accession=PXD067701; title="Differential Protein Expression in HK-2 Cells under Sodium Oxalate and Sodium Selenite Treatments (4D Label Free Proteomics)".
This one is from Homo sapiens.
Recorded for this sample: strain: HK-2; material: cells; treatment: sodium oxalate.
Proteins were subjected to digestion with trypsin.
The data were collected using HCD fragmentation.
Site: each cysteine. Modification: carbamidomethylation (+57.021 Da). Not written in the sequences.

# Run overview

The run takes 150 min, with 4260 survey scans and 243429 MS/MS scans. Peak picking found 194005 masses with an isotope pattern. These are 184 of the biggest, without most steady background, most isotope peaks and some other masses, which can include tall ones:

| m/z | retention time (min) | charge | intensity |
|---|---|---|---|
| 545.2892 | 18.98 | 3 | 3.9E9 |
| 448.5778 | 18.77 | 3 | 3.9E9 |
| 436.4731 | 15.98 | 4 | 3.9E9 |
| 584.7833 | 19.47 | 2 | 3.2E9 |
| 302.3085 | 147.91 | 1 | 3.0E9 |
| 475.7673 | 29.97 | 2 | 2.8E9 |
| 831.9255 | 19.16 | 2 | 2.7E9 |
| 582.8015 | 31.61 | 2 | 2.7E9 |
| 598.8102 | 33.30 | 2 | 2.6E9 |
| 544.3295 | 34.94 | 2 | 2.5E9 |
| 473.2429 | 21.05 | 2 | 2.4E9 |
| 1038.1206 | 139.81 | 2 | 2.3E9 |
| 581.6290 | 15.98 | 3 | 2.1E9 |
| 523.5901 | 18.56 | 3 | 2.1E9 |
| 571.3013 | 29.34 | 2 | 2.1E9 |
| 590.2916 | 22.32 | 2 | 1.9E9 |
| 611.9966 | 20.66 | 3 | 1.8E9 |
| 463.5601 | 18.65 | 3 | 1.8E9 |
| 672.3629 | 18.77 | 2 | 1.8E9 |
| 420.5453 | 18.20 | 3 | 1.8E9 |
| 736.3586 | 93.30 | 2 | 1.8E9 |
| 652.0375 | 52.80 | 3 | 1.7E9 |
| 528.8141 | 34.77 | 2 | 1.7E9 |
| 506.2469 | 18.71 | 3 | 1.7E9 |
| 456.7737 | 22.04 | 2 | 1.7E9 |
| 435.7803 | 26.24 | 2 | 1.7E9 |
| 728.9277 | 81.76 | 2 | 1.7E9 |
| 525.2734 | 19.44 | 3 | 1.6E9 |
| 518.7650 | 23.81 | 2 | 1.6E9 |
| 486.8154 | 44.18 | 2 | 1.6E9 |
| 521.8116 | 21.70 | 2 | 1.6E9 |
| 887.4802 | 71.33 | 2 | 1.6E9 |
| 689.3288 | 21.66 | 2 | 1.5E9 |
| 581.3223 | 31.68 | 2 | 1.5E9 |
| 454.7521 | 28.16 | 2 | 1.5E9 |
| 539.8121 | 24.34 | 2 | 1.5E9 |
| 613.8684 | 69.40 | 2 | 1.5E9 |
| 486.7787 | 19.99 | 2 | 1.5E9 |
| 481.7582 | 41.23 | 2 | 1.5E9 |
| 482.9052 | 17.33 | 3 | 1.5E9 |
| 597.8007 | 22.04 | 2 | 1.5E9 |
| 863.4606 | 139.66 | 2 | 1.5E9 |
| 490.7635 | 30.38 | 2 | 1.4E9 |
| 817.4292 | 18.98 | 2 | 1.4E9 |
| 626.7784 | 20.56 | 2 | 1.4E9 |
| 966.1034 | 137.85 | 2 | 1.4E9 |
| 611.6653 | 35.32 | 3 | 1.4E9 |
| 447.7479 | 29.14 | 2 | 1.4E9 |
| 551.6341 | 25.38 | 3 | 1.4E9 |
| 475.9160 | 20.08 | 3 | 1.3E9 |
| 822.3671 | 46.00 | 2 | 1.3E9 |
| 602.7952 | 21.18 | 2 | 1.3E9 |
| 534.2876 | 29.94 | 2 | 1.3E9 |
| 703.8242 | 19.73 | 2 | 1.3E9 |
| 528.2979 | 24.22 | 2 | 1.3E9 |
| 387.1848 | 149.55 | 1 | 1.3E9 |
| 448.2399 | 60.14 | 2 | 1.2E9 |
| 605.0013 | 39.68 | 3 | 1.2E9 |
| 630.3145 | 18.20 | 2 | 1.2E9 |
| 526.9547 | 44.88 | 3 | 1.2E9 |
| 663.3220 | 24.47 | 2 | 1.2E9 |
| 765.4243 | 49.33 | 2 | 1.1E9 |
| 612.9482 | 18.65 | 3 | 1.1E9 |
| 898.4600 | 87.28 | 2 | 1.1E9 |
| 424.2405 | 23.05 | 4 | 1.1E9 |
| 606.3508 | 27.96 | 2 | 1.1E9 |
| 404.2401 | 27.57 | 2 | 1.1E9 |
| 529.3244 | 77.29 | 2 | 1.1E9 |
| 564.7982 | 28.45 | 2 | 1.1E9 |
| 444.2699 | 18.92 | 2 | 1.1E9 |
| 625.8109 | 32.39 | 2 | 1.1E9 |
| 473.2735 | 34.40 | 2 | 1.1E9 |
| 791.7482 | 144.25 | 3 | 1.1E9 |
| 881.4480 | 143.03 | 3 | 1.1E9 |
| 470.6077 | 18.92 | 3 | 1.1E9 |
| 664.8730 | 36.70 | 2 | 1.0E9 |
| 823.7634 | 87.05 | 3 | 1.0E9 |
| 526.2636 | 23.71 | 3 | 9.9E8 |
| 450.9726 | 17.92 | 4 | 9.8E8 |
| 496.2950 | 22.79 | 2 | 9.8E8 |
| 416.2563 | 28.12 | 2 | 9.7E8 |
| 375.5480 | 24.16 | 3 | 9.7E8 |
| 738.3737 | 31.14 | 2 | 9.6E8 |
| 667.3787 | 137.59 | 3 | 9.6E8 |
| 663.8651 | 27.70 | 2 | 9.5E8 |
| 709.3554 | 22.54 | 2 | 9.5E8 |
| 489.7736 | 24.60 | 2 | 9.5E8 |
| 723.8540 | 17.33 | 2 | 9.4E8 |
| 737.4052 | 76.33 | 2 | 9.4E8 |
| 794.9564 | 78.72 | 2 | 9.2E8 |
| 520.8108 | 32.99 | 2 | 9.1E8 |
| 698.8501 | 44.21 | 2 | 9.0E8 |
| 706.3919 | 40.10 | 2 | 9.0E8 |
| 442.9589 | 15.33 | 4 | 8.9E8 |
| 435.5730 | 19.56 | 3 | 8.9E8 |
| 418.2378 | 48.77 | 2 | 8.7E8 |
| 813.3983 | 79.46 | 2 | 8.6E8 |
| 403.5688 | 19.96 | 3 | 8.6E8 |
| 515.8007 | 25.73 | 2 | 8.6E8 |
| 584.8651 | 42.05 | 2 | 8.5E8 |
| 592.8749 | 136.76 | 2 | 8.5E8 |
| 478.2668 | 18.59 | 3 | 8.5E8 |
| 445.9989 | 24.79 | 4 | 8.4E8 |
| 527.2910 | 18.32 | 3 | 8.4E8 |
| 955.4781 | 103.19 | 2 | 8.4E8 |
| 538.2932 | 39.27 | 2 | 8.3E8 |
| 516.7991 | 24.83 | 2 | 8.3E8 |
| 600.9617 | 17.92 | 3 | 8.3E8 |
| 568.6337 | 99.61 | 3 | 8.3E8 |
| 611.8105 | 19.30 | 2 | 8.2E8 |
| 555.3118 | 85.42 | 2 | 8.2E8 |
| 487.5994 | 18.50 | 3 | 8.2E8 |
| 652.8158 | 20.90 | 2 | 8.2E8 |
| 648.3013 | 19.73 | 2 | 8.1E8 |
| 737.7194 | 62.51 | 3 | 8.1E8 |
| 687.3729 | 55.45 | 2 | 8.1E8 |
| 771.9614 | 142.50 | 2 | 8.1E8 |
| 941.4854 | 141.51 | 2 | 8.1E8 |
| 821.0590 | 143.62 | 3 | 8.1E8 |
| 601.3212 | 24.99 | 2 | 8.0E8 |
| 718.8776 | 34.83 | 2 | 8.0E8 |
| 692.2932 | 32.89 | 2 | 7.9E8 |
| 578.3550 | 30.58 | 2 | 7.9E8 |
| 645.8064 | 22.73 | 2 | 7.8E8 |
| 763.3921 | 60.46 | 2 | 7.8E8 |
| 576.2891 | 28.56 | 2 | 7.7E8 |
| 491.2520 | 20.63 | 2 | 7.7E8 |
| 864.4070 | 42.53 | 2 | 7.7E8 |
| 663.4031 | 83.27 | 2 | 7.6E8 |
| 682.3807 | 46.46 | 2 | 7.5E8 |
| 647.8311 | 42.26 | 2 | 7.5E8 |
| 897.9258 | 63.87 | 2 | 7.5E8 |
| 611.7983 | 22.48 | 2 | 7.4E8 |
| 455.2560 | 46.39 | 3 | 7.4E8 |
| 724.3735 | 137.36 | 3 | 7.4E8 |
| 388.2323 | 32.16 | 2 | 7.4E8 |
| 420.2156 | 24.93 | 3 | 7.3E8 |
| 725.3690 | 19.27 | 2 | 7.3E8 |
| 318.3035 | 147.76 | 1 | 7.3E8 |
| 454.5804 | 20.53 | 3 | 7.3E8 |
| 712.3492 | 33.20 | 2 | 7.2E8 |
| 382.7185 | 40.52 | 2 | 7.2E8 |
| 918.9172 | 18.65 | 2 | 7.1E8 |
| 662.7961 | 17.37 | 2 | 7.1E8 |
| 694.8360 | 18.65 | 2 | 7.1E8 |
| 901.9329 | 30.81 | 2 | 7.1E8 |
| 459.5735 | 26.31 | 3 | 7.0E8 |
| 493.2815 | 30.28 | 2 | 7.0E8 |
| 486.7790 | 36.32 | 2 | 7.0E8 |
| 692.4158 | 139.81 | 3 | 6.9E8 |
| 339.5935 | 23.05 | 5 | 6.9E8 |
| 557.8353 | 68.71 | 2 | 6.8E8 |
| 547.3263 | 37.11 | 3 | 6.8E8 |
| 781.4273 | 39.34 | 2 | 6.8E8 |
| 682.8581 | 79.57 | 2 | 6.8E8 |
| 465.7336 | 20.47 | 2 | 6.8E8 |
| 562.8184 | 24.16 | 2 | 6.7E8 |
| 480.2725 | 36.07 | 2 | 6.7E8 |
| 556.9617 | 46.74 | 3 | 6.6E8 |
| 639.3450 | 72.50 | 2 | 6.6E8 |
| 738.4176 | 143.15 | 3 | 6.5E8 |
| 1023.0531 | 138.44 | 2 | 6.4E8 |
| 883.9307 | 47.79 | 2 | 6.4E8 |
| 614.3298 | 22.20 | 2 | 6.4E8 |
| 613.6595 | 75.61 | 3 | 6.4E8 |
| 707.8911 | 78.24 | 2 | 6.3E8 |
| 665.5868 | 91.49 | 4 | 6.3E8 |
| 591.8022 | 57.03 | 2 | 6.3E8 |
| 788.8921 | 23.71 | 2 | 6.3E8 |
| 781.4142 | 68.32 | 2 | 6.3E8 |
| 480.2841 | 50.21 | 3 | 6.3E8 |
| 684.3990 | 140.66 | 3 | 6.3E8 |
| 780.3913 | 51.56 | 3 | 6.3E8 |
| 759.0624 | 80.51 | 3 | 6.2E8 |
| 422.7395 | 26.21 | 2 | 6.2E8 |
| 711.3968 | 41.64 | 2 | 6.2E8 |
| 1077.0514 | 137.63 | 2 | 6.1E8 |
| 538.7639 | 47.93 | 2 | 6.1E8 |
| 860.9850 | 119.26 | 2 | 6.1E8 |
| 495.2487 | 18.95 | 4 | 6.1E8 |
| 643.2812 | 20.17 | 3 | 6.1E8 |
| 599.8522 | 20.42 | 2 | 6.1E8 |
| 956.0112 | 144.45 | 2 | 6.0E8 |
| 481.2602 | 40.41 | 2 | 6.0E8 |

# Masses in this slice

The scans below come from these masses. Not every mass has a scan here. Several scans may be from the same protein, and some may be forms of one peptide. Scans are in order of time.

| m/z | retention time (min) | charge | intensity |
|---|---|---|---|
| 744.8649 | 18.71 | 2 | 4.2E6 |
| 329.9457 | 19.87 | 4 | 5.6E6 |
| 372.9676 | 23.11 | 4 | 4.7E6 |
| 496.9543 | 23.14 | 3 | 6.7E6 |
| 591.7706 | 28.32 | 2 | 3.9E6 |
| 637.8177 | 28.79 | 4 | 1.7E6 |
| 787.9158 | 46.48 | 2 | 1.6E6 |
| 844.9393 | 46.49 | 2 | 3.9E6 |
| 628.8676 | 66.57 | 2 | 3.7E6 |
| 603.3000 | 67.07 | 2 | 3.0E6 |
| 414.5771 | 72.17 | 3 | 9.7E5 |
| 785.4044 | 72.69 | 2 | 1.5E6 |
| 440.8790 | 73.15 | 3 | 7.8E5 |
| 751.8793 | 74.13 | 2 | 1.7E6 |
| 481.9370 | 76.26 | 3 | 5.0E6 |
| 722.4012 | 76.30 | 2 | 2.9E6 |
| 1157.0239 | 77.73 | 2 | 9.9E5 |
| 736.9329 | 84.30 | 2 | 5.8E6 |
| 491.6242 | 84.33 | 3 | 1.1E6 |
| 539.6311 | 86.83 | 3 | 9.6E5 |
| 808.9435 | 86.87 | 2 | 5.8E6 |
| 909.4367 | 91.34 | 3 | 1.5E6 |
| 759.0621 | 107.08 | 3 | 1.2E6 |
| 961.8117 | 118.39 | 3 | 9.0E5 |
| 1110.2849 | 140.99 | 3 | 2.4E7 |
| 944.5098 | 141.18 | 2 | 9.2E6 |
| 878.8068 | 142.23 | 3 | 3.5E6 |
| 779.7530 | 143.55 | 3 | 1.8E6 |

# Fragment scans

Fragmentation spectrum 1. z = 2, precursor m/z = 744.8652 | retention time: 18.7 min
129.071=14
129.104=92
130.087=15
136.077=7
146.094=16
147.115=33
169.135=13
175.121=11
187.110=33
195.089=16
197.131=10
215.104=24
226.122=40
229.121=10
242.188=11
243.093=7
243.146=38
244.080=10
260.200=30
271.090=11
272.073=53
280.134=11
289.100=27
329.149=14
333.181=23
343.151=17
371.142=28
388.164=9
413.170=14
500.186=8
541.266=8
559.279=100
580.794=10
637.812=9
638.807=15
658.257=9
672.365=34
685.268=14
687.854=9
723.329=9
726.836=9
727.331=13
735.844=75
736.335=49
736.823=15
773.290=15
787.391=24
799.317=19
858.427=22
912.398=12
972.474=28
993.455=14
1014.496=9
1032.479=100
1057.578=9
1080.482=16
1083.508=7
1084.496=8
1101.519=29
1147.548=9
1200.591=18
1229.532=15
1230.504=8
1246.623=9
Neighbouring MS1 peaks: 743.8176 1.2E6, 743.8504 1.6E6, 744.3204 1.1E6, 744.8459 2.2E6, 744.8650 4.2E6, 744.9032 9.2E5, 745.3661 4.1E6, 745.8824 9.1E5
Match: DVNKPGCEVDDLK
Reliability: moderate
Source protein: Eukaryotic translation initiation factor 2 subunit 3 (EIF2S3, P41091) (or a close relative), if the peptide is right
Fragment matches: 147.115 (y1), 260.200 (y2), 1032.479 (y9), 580.794 (y10^2), 637.812 (y11^2), 215.104 (b2), 329.149 (b3), 1229.532 (b11), 129.104 (y1-18), 130.087 (y1-17), 242.188 (y2-18), 187.110 (a2), 735.844 (precursor-18^2), 736.335 (precursor-17^2), 658.257 (internal PGCEVD)

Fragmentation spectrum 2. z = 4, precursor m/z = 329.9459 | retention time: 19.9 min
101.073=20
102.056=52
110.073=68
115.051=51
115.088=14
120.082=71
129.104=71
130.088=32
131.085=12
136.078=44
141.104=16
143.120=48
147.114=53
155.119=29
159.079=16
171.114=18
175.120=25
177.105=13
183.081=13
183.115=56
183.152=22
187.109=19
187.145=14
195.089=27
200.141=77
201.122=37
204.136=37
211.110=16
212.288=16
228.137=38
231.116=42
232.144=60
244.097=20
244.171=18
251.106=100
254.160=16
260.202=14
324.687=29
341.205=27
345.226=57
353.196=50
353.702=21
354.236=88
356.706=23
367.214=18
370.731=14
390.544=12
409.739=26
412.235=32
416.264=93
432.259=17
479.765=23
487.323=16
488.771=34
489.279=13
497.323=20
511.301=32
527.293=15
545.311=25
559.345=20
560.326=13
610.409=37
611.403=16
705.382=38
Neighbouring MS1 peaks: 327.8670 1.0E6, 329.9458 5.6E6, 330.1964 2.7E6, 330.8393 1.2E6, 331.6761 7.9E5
Match: INIGTIGHVAHGK
Reliability: very high
Source protein: Eukaryotic translation initiation factor 2 subunit 3 (EIF2S3, P41091) (or a close relative)
Fragment matches: 147.114 (y1), 204.136 (y2), 412.235 (y4), 511.301 (y5), 324.687 (y6^2), 705.382 (y7), 353.196 (y7^2), 409.739 (y8^2), 488.771 (y10^2), 545.311 (y11^2), 228.137 (b2), 129.104 (y1-18), 130.088 (y1-17), 187.109 (y2-17), 479.765 (y10-18^2), 211.110 (b2-17), 200.141 (a2), 110.073 (imm H)

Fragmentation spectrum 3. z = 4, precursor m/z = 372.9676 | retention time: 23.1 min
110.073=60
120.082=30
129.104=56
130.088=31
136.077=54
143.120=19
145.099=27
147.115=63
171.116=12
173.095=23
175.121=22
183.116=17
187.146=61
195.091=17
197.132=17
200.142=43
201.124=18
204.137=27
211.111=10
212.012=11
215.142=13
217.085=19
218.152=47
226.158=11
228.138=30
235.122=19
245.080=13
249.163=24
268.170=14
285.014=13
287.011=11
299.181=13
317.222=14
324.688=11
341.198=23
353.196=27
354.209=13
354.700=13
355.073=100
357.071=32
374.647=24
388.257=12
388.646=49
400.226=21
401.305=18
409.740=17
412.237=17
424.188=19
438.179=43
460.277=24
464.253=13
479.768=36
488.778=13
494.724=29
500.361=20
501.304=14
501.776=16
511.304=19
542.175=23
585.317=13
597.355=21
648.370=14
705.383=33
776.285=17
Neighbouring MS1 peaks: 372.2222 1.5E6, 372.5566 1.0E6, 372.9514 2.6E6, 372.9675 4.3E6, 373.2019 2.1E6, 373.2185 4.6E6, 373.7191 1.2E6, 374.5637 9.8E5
Against scan 2, this peptide measures about 172.09 Da heavier. The peaks in common include scan 2's y2, y4, y5, y6^2, y7, y7^2, y8^2 and y10^2. Moved by the same mass: scan 2's b2 to 400.226 (b4 here).
Match: ATINIGTIGHVAHGK
Reliability: very high
Source protein: Eukaryotic translation initiation factor 2 subunit 3 (EIF2S3, P41091) (or a close relative)
Fragment matches: 147.115 (y1), 204.137 (y2), 341.198 (y3), 412.237 (y4), 511.304 (y5), 648.370 (y6), 324.688 (y6^2), 705.383 (y7), 353.196 (y7^2), 409.740 (y8^2), 488.778 (y10^2), 173.095 (b2), 400.226 (b4), 129.104 (y1-18), 130.088 (y1-17), 479.768 (y10-18^2), 268.170 (b3-18), 145.099 (a2), 110.073 (imm H)

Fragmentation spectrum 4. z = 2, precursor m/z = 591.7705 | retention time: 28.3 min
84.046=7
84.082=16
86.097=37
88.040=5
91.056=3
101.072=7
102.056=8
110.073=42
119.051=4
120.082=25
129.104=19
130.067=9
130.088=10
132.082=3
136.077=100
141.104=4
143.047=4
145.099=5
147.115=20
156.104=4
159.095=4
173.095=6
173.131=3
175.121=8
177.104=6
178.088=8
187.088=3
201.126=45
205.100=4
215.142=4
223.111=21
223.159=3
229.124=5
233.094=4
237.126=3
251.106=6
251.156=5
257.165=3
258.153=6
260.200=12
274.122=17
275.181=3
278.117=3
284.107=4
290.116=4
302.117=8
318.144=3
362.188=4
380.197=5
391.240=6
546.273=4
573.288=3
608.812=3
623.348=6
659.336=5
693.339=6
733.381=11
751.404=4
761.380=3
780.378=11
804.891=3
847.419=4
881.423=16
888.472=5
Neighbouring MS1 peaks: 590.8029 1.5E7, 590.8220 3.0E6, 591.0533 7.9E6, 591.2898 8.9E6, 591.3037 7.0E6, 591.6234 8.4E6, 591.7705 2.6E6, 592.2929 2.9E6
Match: DWTSFNQER
Reliability: moderate
Source protein: Alpha-galactosidase A (GLA, P06280), if the peptide is right
Fragment matches: 175.121 (y1), 546.273 (y4), 693.339 (y5), 780.378 (y6), 881.423 (y7), 302.117 (b2), 284.107 (b2-18), 88.040 (a1), 274.122 (a2), 84.046 (imm E-18), 101.072 (imm Q), 102.056 (imm E), 120.082 (imm F), 159.095 (imm W)

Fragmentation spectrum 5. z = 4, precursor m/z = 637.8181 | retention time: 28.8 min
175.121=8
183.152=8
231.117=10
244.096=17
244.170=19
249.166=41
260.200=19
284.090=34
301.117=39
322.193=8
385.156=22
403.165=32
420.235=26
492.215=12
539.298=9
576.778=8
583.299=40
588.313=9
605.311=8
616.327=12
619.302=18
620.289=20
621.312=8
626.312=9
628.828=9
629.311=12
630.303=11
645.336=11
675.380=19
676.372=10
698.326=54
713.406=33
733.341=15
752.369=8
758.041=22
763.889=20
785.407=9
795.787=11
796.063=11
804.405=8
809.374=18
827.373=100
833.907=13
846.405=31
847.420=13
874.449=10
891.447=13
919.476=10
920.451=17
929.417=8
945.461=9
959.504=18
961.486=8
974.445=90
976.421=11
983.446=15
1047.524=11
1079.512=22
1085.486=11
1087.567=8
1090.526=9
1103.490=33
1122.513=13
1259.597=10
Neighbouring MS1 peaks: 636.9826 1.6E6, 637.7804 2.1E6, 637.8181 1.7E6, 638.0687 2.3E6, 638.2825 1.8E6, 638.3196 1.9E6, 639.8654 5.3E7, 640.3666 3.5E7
Match: YIQRPDYADHPLGMSESEQALK
Reliability: high
Source protein: Methionine aminopeptidase 1 (METAP1, P53582)
Fragment matches: 260.200 (y2), 675.380 (y6), 804.405 (y7), 891.447 (y8), 1079.512 (y10), 645.336 (y12^2), 758.041 (y20^3), 1122.513 (b9), 1259.597 (b10), 630.303 (b10^2), 763.889 (b13^2), 249.166 (a2)

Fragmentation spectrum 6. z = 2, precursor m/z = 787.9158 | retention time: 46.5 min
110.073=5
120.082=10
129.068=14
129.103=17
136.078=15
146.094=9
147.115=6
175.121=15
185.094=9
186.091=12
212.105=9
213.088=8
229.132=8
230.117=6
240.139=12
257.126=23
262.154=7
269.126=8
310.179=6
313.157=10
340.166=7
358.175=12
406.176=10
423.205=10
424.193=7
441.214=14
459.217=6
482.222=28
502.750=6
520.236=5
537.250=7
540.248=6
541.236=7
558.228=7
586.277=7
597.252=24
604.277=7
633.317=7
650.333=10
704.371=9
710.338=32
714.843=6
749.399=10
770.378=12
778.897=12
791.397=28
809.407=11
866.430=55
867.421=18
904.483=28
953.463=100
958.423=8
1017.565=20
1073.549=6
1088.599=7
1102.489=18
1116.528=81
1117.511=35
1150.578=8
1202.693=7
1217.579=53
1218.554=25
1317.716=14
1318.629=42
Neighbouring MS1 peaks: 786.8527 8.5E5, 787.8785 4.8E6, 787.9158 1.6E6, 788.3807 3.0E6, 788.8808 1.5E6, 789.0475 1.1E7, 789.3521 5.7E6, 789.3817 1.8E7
Match: EKDNALLSAIEESR
Reliability: very high
Source protein: Nuclear pore complex protein Nup93 (NUP93, Q8N1F7)
Fragment matches: 175.121 (y1), 262.154 (y2), 520.236 (y4), 633.317 (y5), 704.371 (y6), 791.397 (y7), 904.483 (y8), 1017.565 (y9), 1088.599 (y10), 650.333 (y12-18^2), 240.139 (b2-18), 540.248 (b5-18), 541.236 (b5-17), 778.897 (precursor-18^2)

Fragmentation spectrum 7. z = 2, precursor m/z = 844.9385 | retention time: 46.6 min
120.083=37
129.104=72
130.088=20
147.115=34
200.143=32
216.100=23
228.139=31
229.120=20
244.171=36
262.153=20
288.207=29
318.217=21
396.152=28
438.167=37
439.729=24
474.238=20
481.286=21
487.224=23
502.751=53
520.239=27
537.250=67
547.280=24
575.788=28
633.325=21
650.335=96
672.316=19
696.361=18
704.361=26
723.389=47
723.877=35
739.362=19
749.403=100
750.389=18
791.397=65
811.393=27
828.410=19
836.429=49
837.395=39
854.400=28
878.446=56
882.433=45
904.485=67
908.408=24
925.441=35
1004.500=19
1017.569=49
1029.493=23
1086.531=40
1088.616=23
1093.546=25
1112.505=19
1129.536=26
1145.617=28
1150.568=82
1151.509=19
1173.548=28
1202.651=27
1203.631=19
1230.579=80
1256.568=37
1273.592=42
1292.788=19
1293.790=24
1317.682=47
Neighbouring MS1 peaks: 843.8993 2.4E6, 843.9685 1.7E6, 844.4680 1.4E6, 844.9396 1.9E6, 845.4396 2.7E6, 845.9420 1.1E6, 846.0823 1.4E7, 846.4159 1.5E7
Relative to scan 6, this peptide measures about 114.05 Da heavier. Shared peaks include that scan's y2, y4, y5, y6, y7, y8, y9 and y10.
Match: NEKDNALLSAIEESR
Reliability: very high
Source protein: Nuclear pore complex protein Nup93 (NUP93, Q8N1F7)
Fragment matches: 262.153 (y2), 520.239 (y4), 633.325 (y5), 704.361 (y6), 791.397 (y7), 904.485 (y8), 1017.569 (y9), 1088.616 (y10), 1202.651 (y11), 1317.682 (y12), 723.389 (y13^2), 487.224 (b4), 650.335 (y12-18^2), 216.100 (a2), 836.429 (precursor-17^2)

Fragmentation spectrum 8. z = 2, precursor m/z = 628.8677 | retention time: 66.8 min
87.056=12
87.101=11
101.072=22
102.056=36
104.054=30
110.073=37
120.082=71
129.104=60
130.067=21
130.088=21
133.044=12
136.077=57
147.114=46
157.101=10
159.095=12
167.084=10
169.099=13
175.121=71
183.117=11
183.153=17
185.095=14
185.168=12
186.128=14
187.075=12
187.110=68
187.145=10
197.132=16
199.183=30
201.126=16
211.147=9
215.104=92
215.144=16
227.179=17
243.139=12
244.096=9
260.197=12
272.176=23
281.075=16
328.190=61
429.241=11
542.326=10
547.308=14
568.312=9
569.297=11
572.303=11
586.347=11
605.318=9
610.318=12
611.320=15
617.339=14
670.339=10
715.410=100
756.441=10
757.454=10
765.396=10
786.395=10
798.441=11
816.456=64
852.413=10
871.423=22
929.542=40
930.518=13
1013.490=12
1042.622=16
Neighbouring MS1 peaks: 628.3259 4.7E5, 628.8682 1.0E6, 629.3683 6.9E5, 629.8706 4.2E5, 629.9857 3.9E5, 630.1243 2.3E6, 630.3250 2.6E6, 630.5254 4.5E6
Match: DVLLTPATDALK
Reliability: very high
Source protein: Nuclear pore complex protein Nup93 (NUP93, Q8N1F7)
Fragment matches: 147.114 (y1), 260.197 (y2), 547.308 (y5), 715.410 (y7), 816.456 (y8), 929.542 (y9), 1042.622 (y10), 215.104 (b2), 328.190 (b3), 542.326 (b5), 129.104 (y1-18), 130.088 (y1-17), 429.241 (y4-17), 798.441 (y8-18), 187.110 (a2), 569.297 (internal PATDAL)

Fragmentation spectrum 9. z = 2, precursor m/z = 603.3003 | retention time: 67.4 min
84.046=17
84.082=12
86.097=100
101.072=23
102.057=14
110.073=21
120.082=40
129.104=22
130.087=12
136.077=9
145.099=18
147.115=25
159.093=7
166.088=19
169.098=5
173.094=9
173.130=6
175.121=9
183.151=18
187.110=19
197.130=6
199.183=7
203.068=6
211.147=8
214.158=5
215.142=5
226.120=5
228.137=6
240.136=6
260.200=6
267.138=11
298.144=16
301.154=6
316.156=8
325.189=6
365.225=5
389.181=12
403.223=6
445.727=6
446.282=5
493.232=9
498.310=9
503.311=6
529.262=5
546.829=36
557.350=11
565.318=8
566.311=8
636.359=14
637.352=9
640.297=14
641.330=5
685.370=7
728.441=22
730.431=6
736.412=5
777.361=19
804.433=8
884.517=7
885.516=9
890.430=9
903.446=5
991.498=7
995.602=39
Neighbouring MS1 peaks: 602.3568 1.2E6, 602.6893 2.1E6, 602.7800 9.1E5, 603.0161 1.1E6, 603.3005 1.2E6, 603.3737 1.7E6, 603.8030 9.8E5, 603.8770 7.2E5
Match: DSLIHFCWK
Reliability: very high
Source protein: Proteasomal ubiquitin receptor ADRM1 (ADRM1, Q16186)
Fragment matches: 147.115 (y1), 493.232 (y3), 640.297 (y4), 777.361 (y5), 389.181 (y5^2), 890.430 (y6), 445.727 (y6^2), 203.068 (b2), 316.156 (b3), 566.311 (b5), 129.104 (y1-18), 130.087 (y1-17), 298.144 (b3-18), 84.082 (imm K-17), 86.097 (imm L/I), 110.073 (imm H), 120.082 (imm F), 159.093 (imm W)

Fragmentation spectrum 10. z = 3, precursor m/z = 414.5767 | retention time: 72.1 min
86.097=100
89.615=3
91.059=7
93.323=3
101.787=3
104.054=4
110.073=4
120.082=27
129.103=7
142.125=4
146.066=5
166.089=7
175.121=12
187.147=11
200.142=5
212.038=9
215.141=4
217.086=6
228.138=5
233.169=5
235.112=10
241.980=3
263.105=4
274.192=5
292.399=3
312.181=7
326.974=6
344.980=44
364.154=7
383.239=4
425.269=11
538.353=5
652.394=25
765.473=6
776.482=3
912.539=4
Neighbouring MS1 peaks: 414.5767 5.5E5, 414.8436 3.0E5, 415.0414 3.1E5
Match: ITDFINILHR
Reliability: very high
Source protein: 5'-AMP-activated protein kinase subunit gamma-1 (PRKAG1, P54619) (or a close relative)
Fragment matches: 175.121 (y1), 312.181 (y2), 425.269 (y3), 538.353 (y4), 652.394 (y5), 765.473 (y6), 383.239 (y6^2), 912.539 (y7), 215.141 (b2), 187.147 (a2), 200.142 (internal IN-28), 217.086 (internal TD), 228.138 (internal IN), 263.105 (internal DF), 364.154 (internal TDF), 86.097 (imm L/I), 110.073 (imm H), 120.082 (imm F)

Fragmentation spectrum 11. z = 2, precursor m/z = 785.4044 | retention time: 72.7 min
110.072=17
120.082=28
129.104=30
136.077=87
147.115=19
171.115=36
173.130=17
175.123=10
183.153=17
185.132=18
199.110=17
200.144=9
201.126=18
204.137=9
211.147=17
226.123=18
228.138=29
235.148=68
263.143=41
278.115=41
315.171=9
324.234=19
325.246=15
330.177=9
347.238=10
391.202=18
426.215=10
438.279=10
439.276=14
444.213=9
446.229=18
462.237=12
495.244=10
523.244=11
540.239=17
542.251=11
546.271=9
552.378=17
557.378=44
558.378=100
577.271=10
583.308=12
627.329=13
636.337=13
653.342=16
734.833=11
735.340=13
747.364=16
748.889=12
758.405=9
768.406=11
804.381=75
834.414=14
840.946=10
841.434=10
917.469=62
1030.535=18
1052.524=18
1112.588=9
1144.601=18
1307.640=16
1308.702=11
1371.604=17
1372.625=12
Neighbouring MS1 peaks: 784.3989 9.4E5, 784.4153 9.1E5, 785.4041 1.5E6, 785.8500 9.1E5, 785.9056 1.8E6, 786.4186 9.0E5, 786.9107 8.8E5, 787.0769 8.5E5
Match: YVYNIIGGLDEEGK
Reliability: very high
Source protein: Proteasome subunit beta type-1 (PSMB1, P20618)
Fragment matches: 147.115 (y1), 204.137 (y2), 747.364 (y7), 804.381 (y8), 917.469 (y9), 1030.535 (y10), 1144.601 (y11), 1307.640 (y12), 263.143 (b2), 426.215 (b3), 653.342 (b5), 129.104 (y1-18), 315.171 (y3-18), 444.213 (y4-18), 235.148 (a2), 228.138 (internal IGG), 391.202 (internal YNI), 136.077 (imm Y)

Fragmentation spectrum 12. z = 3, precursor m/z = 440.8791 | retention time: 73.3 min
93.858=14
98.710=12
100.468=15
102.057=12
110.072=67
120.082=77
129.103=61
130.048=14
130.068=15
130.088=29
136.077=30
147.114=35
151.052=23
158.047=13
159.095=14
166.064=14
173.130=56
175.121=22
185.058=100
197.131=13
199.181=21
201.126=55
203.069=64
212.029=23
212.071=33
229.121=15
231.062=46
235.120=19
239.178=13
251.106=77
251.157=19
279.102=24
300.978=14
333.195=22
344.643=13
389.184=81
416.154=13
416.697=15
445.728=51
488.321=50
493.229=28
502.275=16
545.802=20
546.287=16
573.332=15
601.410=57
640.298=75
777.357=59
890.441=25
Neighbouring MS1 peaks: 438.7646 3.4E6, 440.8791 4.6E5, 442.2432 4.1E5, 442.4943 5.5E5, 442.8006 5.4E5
Against scan 9, the neutral mass is about 115.03 Da heavier. Recurring here: that scan's y1, y3, y4, y5, y5^2, y6 and y6^2.
Match: DDSLIHFCWK
Reliability: very high
Source protein: Proteasomal ubiquitin receptor ADRM1 (ADRM1, Q16186)
Fragment matches: 147.114 (y1), 333.195 (y2), 493.229 (y3), 640.298 (y4), 777.357 (y5), 389.184 (y5^2), 890.441 (y6), 445.728 (y6^2), 502.275 (y7^2), 231.062 (b2), 129.103 (y1-18), 130.088 (y1-17), 203.069 (a2), 173.130 (internal SL-28), 201.126 (internal SL), 110.072 (imm H), 120.082 (imm F), 159.095 (imm W)

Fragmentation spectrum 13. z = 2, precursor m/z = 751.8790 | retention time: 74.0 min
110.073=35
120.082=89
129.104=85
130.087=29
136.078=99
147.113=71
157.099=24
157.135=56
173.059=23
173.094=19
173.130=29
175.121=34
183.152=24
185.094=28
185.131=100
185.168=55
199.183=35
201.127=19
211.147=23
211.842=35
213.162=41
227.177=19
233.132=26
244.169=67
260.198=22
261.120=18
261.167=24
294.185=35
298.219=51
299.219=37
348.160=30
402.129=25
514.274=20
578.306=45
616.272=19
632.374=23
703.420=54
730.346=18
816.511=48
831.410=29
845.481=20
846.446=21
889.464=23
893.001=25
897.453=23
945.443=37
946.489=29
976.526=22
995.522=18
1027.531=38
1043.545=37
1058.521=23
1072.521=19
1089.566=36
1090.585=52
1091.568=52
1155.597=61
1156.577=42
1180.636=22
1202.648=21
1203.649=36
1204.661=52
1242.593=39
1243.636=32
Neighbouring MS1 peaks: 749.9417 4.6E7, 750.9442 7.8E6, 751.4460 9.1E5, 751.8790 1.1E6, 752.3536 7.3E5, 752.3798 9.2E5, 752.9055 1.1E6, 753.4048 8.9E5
Match: YPSPLNYYNFPK
Reliability: very high
Source protein: Methionine aminopeptidase 1 (METAP1, P53582)
Fragment matches: 147.113 (y1), 244.169 (y2), 831.410 (y6), 945.443 (y7), 1058.521 (y8), 1155.597 (y9), 578.306 (y9^2), 1242.593 (y10), 261.120 (b2), 348.160 (b3), 129.104 (y1-18), 130.087 (y1-17), 233.132 (a2), 120.082 (imm F), 136.078 (imm Y)

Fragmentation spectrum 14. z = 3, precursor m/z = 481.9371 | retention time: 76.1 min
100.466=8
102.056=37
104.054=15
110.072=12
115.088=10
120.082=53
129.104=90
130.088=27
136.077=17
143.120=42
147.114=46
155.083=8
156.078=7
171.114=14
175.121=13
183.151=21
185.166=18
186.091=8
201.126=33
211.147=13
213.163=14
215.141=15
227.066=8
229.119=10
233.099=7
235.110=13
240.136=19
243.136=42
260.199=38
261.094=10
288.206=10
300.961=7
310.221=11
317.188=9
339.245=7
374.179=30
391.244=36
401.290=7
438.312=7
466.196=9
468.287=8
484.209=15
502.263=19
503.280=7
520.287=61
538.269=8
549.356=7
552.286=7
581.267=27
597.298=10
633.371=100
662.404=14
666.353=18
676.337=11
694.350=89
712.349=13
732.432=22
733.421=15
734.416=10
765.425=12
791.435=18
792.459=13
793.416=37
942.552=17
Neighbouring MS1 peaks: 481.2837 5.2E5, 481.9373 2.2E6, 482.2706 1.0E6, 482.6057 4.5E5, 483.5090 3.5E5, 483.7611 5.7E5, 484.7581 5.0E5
Match: EDEKPLVLEMLK
Reliability: very high
Source protein: Probable N-acetyltransferase 14 (NAT14, Q8WUY8)
Fragment matches: 147.114 (y1), 260.199 (y2), 391.244 (y3), 520.287 (y4), 633.371 (y5), 317.188 (y5^2), 732.432 (y6), 712.349 (b6), 129.104 (y1-18), 130.088 (y1-17), 502.263 (y4-18), 227.066 (b2-18), 484.209 (b4-18), 581.267 (b5-18), 694.350 (b6-18), 793.416 (b7-18), 102.056 (a1), 183.151 (internal PL-28), 185.166 (internal LV-28), 211.147 (internal PL), 213.163 (internal LV), 215.141 (internal LE-28), 233.099 (internal EM-28), 243.136 (internal LE), 261.094 (internal EM), 339.245 (internal KPL), 374.179 (internal LEM), 438.312 (internal KPLV), 468.287 (internal EKPL), 104.054 (imm M)

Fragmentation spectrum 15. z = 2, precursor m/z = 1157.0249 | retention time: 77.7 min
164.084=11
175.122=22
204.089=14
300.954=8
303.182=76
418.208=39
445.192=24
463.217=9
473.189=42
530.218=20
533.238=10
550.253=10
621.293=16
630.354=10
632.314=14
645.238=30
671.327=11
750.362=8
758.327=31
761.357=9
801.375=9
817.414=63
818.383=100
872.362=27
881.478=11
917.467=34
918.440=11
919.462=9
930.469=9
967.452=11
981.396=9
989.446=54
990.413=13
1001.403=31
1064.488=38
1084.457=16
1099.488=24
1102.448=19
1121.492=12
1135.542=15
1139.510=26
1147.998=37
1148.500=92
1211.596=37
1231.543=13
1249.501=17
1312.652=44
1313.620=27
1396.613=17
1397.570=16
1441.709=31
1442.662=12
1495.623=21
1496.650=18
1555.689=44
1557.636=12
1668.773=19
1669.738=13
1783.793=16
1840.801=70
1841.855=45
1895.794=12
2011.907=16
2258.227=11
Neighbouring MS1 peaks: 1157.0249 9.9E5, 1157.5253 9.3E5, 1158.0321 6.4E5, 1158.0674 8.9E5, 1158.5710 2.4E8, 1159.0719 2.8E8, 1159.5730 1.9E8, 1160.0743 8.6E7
Match: N[+0.9840]GYHGDLNETFFVGEVDDGAR
Reliability: very high
Source protein: Methionine aminopeptidase 1 (METAP1, P53582)
Fragment matches: 175.122 (y1), 303.182 (y3), 418.208 (y4), 533.238 (y5), 761.357 (y7), 1064.488 (y10), 1555.689 (y14), 1668.773 (y15), 1783.793 (y16), 1840.801 (y17), 989.446 (y18^2), 1099.488 (y20^2), 645.238 (b6), 872.362 (b8), 1001.403 (b9), 1102.448 (b10), 1249.501 (b11), 1495.623 (b13), 1895.794 (b17), 1147.998 (precursor-18^2), 1148.500 (precursor-17^2)

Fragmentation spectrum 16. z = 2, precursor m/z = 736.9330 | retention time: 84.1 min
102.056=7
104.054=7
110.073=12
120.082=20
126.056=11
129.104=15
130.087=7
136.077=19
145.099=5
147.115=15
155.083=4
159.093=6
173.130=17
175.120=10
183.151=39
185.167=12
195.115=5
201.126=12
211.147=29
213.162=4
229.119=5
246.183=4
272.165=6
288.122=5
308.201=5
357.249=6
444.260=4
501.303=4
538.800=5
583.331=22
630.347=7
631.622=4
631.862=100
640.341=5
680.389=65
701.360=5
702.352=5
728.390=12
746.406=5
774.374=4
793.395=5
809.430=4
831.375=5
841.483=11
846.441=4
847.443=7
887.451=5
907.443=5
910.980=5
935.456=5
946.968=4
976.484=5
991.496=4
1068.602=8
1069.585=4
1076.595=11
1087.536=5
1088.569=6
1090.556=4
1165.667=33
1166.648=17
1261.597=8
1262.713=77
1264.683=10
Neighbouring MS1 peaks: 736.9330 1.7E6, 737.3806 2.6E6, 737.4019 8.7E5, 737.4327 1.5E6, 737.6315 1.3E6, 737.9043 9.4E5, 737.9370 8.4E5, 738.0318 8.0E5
Match: LPPPGGLGGPWVAVR
Reliability: very high
Source protein: Probable N-acetyltransferase 14 (NAT14, Q8WUY8)
Fragment matches: 175.120 (y1), 841.483 (y8), 1068.602 (y11), 1165.667 (y12), 583.331 (y12^2), 1262.713 (y13), 631.862 (y13^2), 680.389 (y14^2), 211.147 (b2), 308.201 (b3), 444.260 (b5-18), 183.151 (a2), 155.083 (internal PG), 195.115 (internal PP), 159.093 (imm W)

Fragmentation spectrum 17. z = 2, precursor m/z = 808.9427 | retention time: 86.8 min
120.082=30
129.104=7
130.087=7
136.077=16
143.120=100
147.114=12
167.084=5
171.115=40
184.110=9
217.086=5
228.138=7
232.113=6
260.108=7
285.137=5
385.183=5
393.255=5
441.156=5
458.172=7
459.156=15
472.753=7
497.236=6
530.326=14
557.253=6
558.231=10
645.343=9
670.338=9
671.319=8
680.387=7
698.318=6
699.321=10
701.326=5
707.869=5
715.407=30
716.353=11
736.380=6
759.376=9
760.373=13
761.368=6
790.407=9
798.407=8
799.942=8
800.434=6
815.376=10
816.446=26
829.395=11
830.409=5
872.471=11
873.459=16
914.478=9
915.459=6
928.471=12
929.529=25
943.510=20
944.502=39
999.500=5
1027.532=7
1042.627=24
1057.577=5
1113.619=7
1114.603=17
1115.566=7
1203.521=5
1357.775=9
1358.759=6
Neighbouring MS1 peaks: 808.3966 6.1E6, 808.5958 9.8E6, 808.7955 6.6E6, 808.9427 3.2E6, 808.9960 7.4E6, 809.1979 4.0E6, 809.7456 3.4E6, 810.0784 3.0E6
Against scan 8, this peptide measures about 360.15 Da heavier. Shared peaks include that scan's y1, y7, y8, y9 and y10.
Match: QMTDVLLTPATDALK
Reliability: very high
Source protein: Nuclear pore complex protein Nup93 (NUP93, Q8N1F7)
Fragment matches: 147.114 (y1), 715.407 (y7), 816.446 (y8), 929.529 (y9), 1042.627 (y10), 1357.775 (y13), 260.108 (b2), 129.104 (y1-18), 130.087 (y1-17), 736.380 (y14-17^2), 458.172 (b4-18), 459.156 (b4-17), 557.253 (b5-18), 558.231 (b5-17), 670.338 (b6-18), 671.319 (b6-17), 232.113 (a2), 799.942 (precursor-18^2), 800.434 (precursor-17^2)

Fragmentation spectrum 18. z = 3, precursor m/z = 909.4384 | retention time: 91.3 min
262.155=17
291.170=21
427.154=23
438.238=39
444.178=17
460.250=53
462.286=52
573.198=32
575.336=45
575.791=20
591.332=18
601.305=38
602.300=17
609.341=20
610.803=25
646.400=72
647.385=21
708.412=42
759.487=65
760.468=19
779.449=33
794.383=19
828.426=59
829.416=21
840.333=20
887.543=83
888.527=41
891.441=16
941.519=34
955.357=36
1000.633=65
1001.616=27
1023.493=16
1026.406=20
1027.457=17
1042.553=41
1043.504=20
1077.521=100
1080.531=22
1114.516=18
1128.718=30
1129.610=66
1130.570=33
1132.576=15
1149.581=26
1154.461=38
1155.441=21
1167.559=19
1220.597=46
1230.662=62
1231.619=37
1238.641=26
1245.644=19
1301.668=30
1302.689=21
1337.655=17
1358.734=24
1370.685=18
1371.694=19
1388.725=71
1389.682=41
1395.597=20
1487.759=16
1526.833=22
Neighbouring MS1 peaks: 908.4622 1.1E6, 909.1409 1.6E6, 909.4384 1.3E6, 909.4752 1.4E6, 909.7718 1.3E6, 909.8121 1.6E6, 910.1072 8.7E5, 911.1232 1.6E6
Match: EEADQPPSCGPEDDAQLQLALSLSR
Reliability: high
Source protein: Epsin-1 (EPN1, Q9Y6I3)
Fragment matches: 262.155 (y2), 646.400 (y6), 759.487 (y7), 887.543 (y8), 1000.633 (y9), 828.426 (y15^2), 1077.521 (y20^2), 1132.576 (y21-18^2), 427.154 (b4-18), 444.178 (internal EADQ)

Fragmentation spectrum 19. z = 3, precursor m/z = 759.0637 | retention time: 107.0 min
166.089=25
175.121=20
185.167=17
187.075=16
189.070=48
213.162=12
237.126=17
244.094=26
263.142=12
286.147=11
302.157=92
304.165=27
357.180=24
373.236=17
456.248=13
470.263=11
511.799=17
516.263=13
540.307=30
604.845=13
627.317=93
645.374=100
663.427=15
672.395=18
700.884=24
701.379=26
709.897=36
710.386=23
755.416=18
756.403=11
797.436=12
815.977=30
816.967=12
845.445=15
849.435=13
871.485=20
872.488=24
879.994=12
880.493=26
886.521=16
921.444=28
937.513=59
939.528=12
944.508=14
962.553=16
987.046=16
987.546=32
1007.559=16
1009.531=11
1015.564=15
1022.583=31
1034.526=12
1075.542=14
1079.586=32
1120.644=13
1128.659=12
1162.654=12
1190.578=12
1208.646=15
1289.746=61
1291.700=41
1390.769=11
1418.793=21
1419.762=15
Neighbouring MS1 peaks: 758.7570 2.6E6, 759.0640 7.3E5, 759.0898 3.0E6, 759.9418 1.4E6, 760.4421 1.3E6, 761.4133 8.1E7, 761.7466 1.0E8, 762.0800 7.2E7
Match: no reliable match

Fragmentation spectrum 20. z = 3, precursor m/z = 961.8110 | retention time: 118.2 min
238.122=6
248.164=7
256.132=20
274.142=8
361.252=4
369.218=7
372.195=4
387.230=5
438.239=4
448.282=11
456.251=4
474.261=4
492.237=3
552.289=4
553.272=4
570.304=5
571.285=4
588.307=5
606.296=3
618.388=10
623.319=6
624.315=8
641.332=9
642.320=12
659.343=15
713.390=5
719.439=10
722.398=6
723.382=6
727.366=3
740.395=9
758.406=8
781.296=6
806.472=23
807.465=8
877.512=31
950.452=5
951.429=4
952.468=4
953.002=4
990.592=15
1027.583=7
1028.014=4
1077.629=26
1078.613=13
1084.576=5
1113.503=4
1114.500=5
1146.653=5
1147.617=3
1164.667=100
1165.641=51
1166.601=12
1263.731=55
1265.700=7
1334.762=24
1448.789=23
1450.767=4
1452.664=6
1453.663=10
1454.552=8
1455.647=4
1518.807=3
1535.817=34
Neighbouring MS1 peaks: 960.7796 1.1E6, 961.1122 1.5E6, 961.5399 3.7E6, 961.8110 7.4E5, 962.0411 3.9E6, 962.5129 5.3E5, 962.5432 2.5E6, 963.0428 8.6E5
Match: no reliable match

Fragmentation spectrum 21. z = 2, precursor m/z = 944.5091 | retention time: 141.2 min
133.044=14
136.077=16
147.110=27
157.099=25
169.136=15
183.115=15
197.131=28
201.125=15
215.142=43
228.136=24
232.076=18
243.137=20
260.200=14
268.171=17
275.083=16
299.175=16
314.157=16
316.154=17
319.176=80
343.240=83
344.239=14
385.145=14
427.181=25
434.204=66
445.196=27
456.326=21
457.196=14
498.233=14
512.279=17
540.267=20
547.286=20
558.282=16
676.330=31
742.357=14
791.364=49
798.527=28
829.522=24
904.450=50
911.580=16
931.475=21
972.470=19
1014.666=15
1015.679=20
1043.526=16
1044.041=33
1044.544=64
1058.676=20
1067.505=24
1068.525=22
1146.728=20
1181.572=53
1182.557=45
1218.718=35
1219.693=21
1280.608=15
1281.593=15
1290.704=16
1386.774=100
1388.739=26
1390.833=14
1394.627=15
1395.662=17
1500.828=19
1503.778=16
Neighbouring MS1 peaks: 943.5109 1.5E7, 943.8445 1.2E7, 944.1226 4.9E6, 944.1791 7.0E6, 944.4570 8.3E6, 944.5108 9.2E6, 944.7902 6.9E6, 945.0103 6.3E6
Match: GVACNPACFITQLLPVK
Reliability: very high
Source protein: Alpha-galactosidase A (GLA, P06280)
Fragment matches: 147.110 (y1), 343.240 (y3), 456.326 (y4), 798.527 (y7), 911.580 (y8), 1058.676 (y9), 1218.718 (y10), 1386.774 (y12), 1500.828 (y13), 157.099 (b2), 228.136 (b3), 133.044 (imm C(cam))

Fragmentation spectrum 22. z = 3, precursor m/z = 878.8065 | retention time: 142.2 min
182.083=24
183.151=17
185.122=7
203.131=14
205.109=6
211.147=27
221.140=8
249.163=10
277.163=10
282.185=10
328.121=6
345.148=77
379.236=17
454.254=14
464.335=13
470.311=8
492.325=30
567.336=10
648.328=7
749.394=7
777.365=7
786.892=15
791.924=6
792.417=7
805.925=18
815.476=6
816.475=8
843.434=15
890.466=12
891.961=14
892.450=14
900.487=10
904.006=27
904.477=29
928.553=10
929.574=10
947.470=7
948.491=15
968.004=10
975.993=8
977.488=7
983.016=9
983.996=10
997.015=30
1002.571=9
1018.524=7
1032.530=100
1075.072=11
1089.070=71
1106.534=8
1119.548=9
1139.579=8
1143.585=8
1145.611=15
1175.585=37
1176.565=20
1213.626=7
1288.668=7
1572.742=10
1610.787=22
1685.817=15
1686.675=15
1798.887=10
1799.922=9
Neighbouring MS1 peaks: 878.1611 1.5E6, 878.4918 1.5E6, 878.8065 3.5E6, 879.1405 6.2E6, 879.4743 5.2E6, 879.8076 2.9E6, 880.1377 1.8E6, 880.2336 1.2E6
Match: LPAPLPGLQDGEVEGHPVWALIYY
Reliability: high
Source protein: Nuclear pore complex protein Nup93 (NUP93, Q8N1F7)
Fragment matches: 182.083 (y1), 345.148 (y2), 211.147 (b2), 282.185 (b3), 379.236 (b4), 492.325 (b5), 1002.571 (b10), 1610.787 (b16), 805.925 (b16^2), 997.015 (b19^2), 1032.530 (b20^2), 1089.070 (b21^2), 1145.611 (b22^2), 1119.548 (y20-18^2), 183.151 (a2), 567.336 (internal PVWAL)

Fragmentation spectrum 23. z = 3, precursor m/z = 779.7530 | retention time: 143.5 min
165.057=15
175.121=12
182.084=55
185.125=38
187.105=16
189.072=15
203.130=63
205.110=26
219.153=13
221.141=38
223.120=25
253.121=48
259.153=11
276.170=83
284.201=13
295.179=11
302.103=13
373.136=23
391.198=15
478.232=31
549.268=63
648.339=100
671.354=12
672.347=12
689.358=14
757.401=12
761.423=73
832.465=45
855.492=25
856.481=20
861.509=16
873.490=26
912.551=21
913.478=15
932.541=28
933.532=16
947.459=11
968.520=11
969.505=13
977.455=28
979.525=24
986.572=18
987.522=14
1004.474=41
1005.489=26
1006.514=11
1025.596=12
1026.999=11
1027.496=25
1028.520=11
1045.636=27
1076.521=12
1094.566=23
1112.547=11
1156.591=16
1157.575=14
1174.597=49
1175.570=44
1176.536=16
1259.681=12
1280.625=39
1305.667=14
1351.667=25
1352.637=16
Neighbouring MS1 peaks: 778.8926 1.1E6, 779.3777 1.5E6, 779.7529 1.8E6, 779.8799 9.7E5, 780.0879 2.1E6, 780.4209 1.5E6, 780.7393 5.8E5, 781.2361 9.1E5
Match: VFNGGTILAIAGEDFAIVASDTR
Reliability: very high
Source protein: Proteasome subunit beta type-1 (PSMB1, P20618)
Fragment matches: 175.121 (y1), 276.170 (y2), 391.198 (y3), 478.232 (y4), 549.268 (y5), 648.339 (y6), 761.423 (y7), 832.465 (y8), 979.525 (y9), 1094.566 (y10), 1280.625 (y12), 1351.667 (y13), 689.358 (b7), 873.490 (b9), 986.572 (b10), 671.354 (b7-18), 672.347 (b7-17), 855.492 (b9-18), 219.153 (a2), 284.201 (internal AIV), 302.103 (internal GED)

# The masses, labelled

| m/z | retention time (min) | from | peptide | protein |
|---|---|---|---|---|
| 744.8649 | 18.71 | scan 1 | DVNKPGCEVDDLK (uncertain) | EIF2S3 (or a close relative), if the peptide is right |
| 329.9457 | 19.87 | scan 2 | INIGTIGHVAHGK | EIF2S3 (or a close relative) |
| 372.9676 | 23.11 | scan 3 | ATINIGTIGHVAHGK | EIF2S3 (or a close relative) |
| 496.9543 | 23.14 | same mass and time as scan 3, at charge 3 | ATINIGTIGHVAHGK | EIF2S3 (or a close relative) |
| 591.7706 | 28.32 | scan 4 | DWTSFNQER (uncertain) | GLA, if the peptide is right |
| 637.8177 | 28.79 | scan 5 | YIQRPDYADHPLGMSESEQALK | METAP1 |
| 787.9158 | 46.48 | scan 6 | EKDNALLSAIEESR | NUP93 |
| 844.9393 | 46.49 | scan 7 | NEKDNALLSAIEESR | NUP93 |
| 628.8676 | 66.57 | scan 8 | DVLLTPATDALK | NUP93 |
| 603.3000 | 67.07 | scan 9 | DSLIHFCWK | ADRM1 |
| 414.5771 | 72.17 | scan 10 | ITDFINILHR | PRKAG1 (or a close relative) |
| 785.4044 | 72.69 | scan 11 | YVYNIIGGLDEEGK | PSMB1 |
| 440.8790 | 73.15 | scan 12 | DDSLIHFCWK | ADRM1 |
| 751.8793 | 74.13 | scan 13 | YPSPLNYYNFPK | METAP1 |
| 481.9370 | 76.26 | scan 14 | EDEKPLVLEMLK | NAT14 |
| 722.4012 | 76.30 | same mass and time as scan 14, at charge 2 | EDEKPLVLEMLK | NAT14 |
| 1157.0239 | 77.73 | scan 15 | N[+0.9840]GYHGDLNETFFVGEVDDGAR | METAP1 |
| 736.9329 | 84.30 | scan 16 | LPPPGGLGGPWVAVR | NAT14 |
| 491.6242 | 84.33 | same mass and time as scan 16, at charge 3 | LPPPGGLGGPWVAVR | NAT14 |
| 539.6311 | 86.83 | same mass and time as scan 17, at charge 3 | QMTDVLLTPATDALK | NUP93 |
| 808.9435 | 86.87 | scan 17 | QMTDVLLTPATDALK | NUP93 |
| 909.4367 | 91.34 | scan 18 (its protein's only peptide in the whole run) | EEADQPPSCGPEDDAQLQLALSLSR | EPN1 (rests on one peptide) |
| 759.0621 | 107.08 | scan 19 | no label | - |
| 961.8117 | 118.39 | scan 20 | no label | - |
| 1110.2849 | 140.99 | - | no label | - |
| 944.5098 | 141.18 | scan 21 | GVACNPACFITQLLPVK | GLA |
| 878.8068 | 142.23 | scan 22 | LPAPLPGLQDGEVEGHPVWALIYY | NUP93 |
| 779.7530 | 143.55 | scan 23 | VFNGGTILAIAGEDFAIVASDTR | PSMB1 |

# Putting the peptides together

- Scans 2 and 3: 2 peptides of Eukaryotic translation initiation factor 2 subunit 3 (EIF2S3, P41091). These scans cover residues 40-54 of its 472 residues. Each could also come from a close relative. Scan 1 may belong here too.
- Scans 5, 13 and 15: 3 peptides of Methionine aminopeptidase 1 (METAP1, P53582). These scans cover residues 102-123, 180-191 and 226-246 of its 386 residues.
- Scans 6, 7, 8, 17 and 22: 5 peptides of Nuclear pore complex protein Nup93 (NUP93, Q8N1F7). These scans cover residues 104-118, 229-243 and 301-324 of its 819 residues.
- Scans 9 and 12: 2 peptides of Proteasomal ubiquitin receptor ADRM1 (ADRM1, Q16186). These scans cover residues 53-62 of its 407 residues.
- Scans 11 and 23: 2 peptides of Proteasome subunit beta type-1 (PSMB1, P20618). These scans cover residues 34-56 and 133-146 of its 241 residues.
- Scans 14 and 16: 2 peptides of Probable N-acetyltransferase 14 (NAT14, Q8WUY8). These scans cover residues 13-24 and 88-102 of its 206 residues.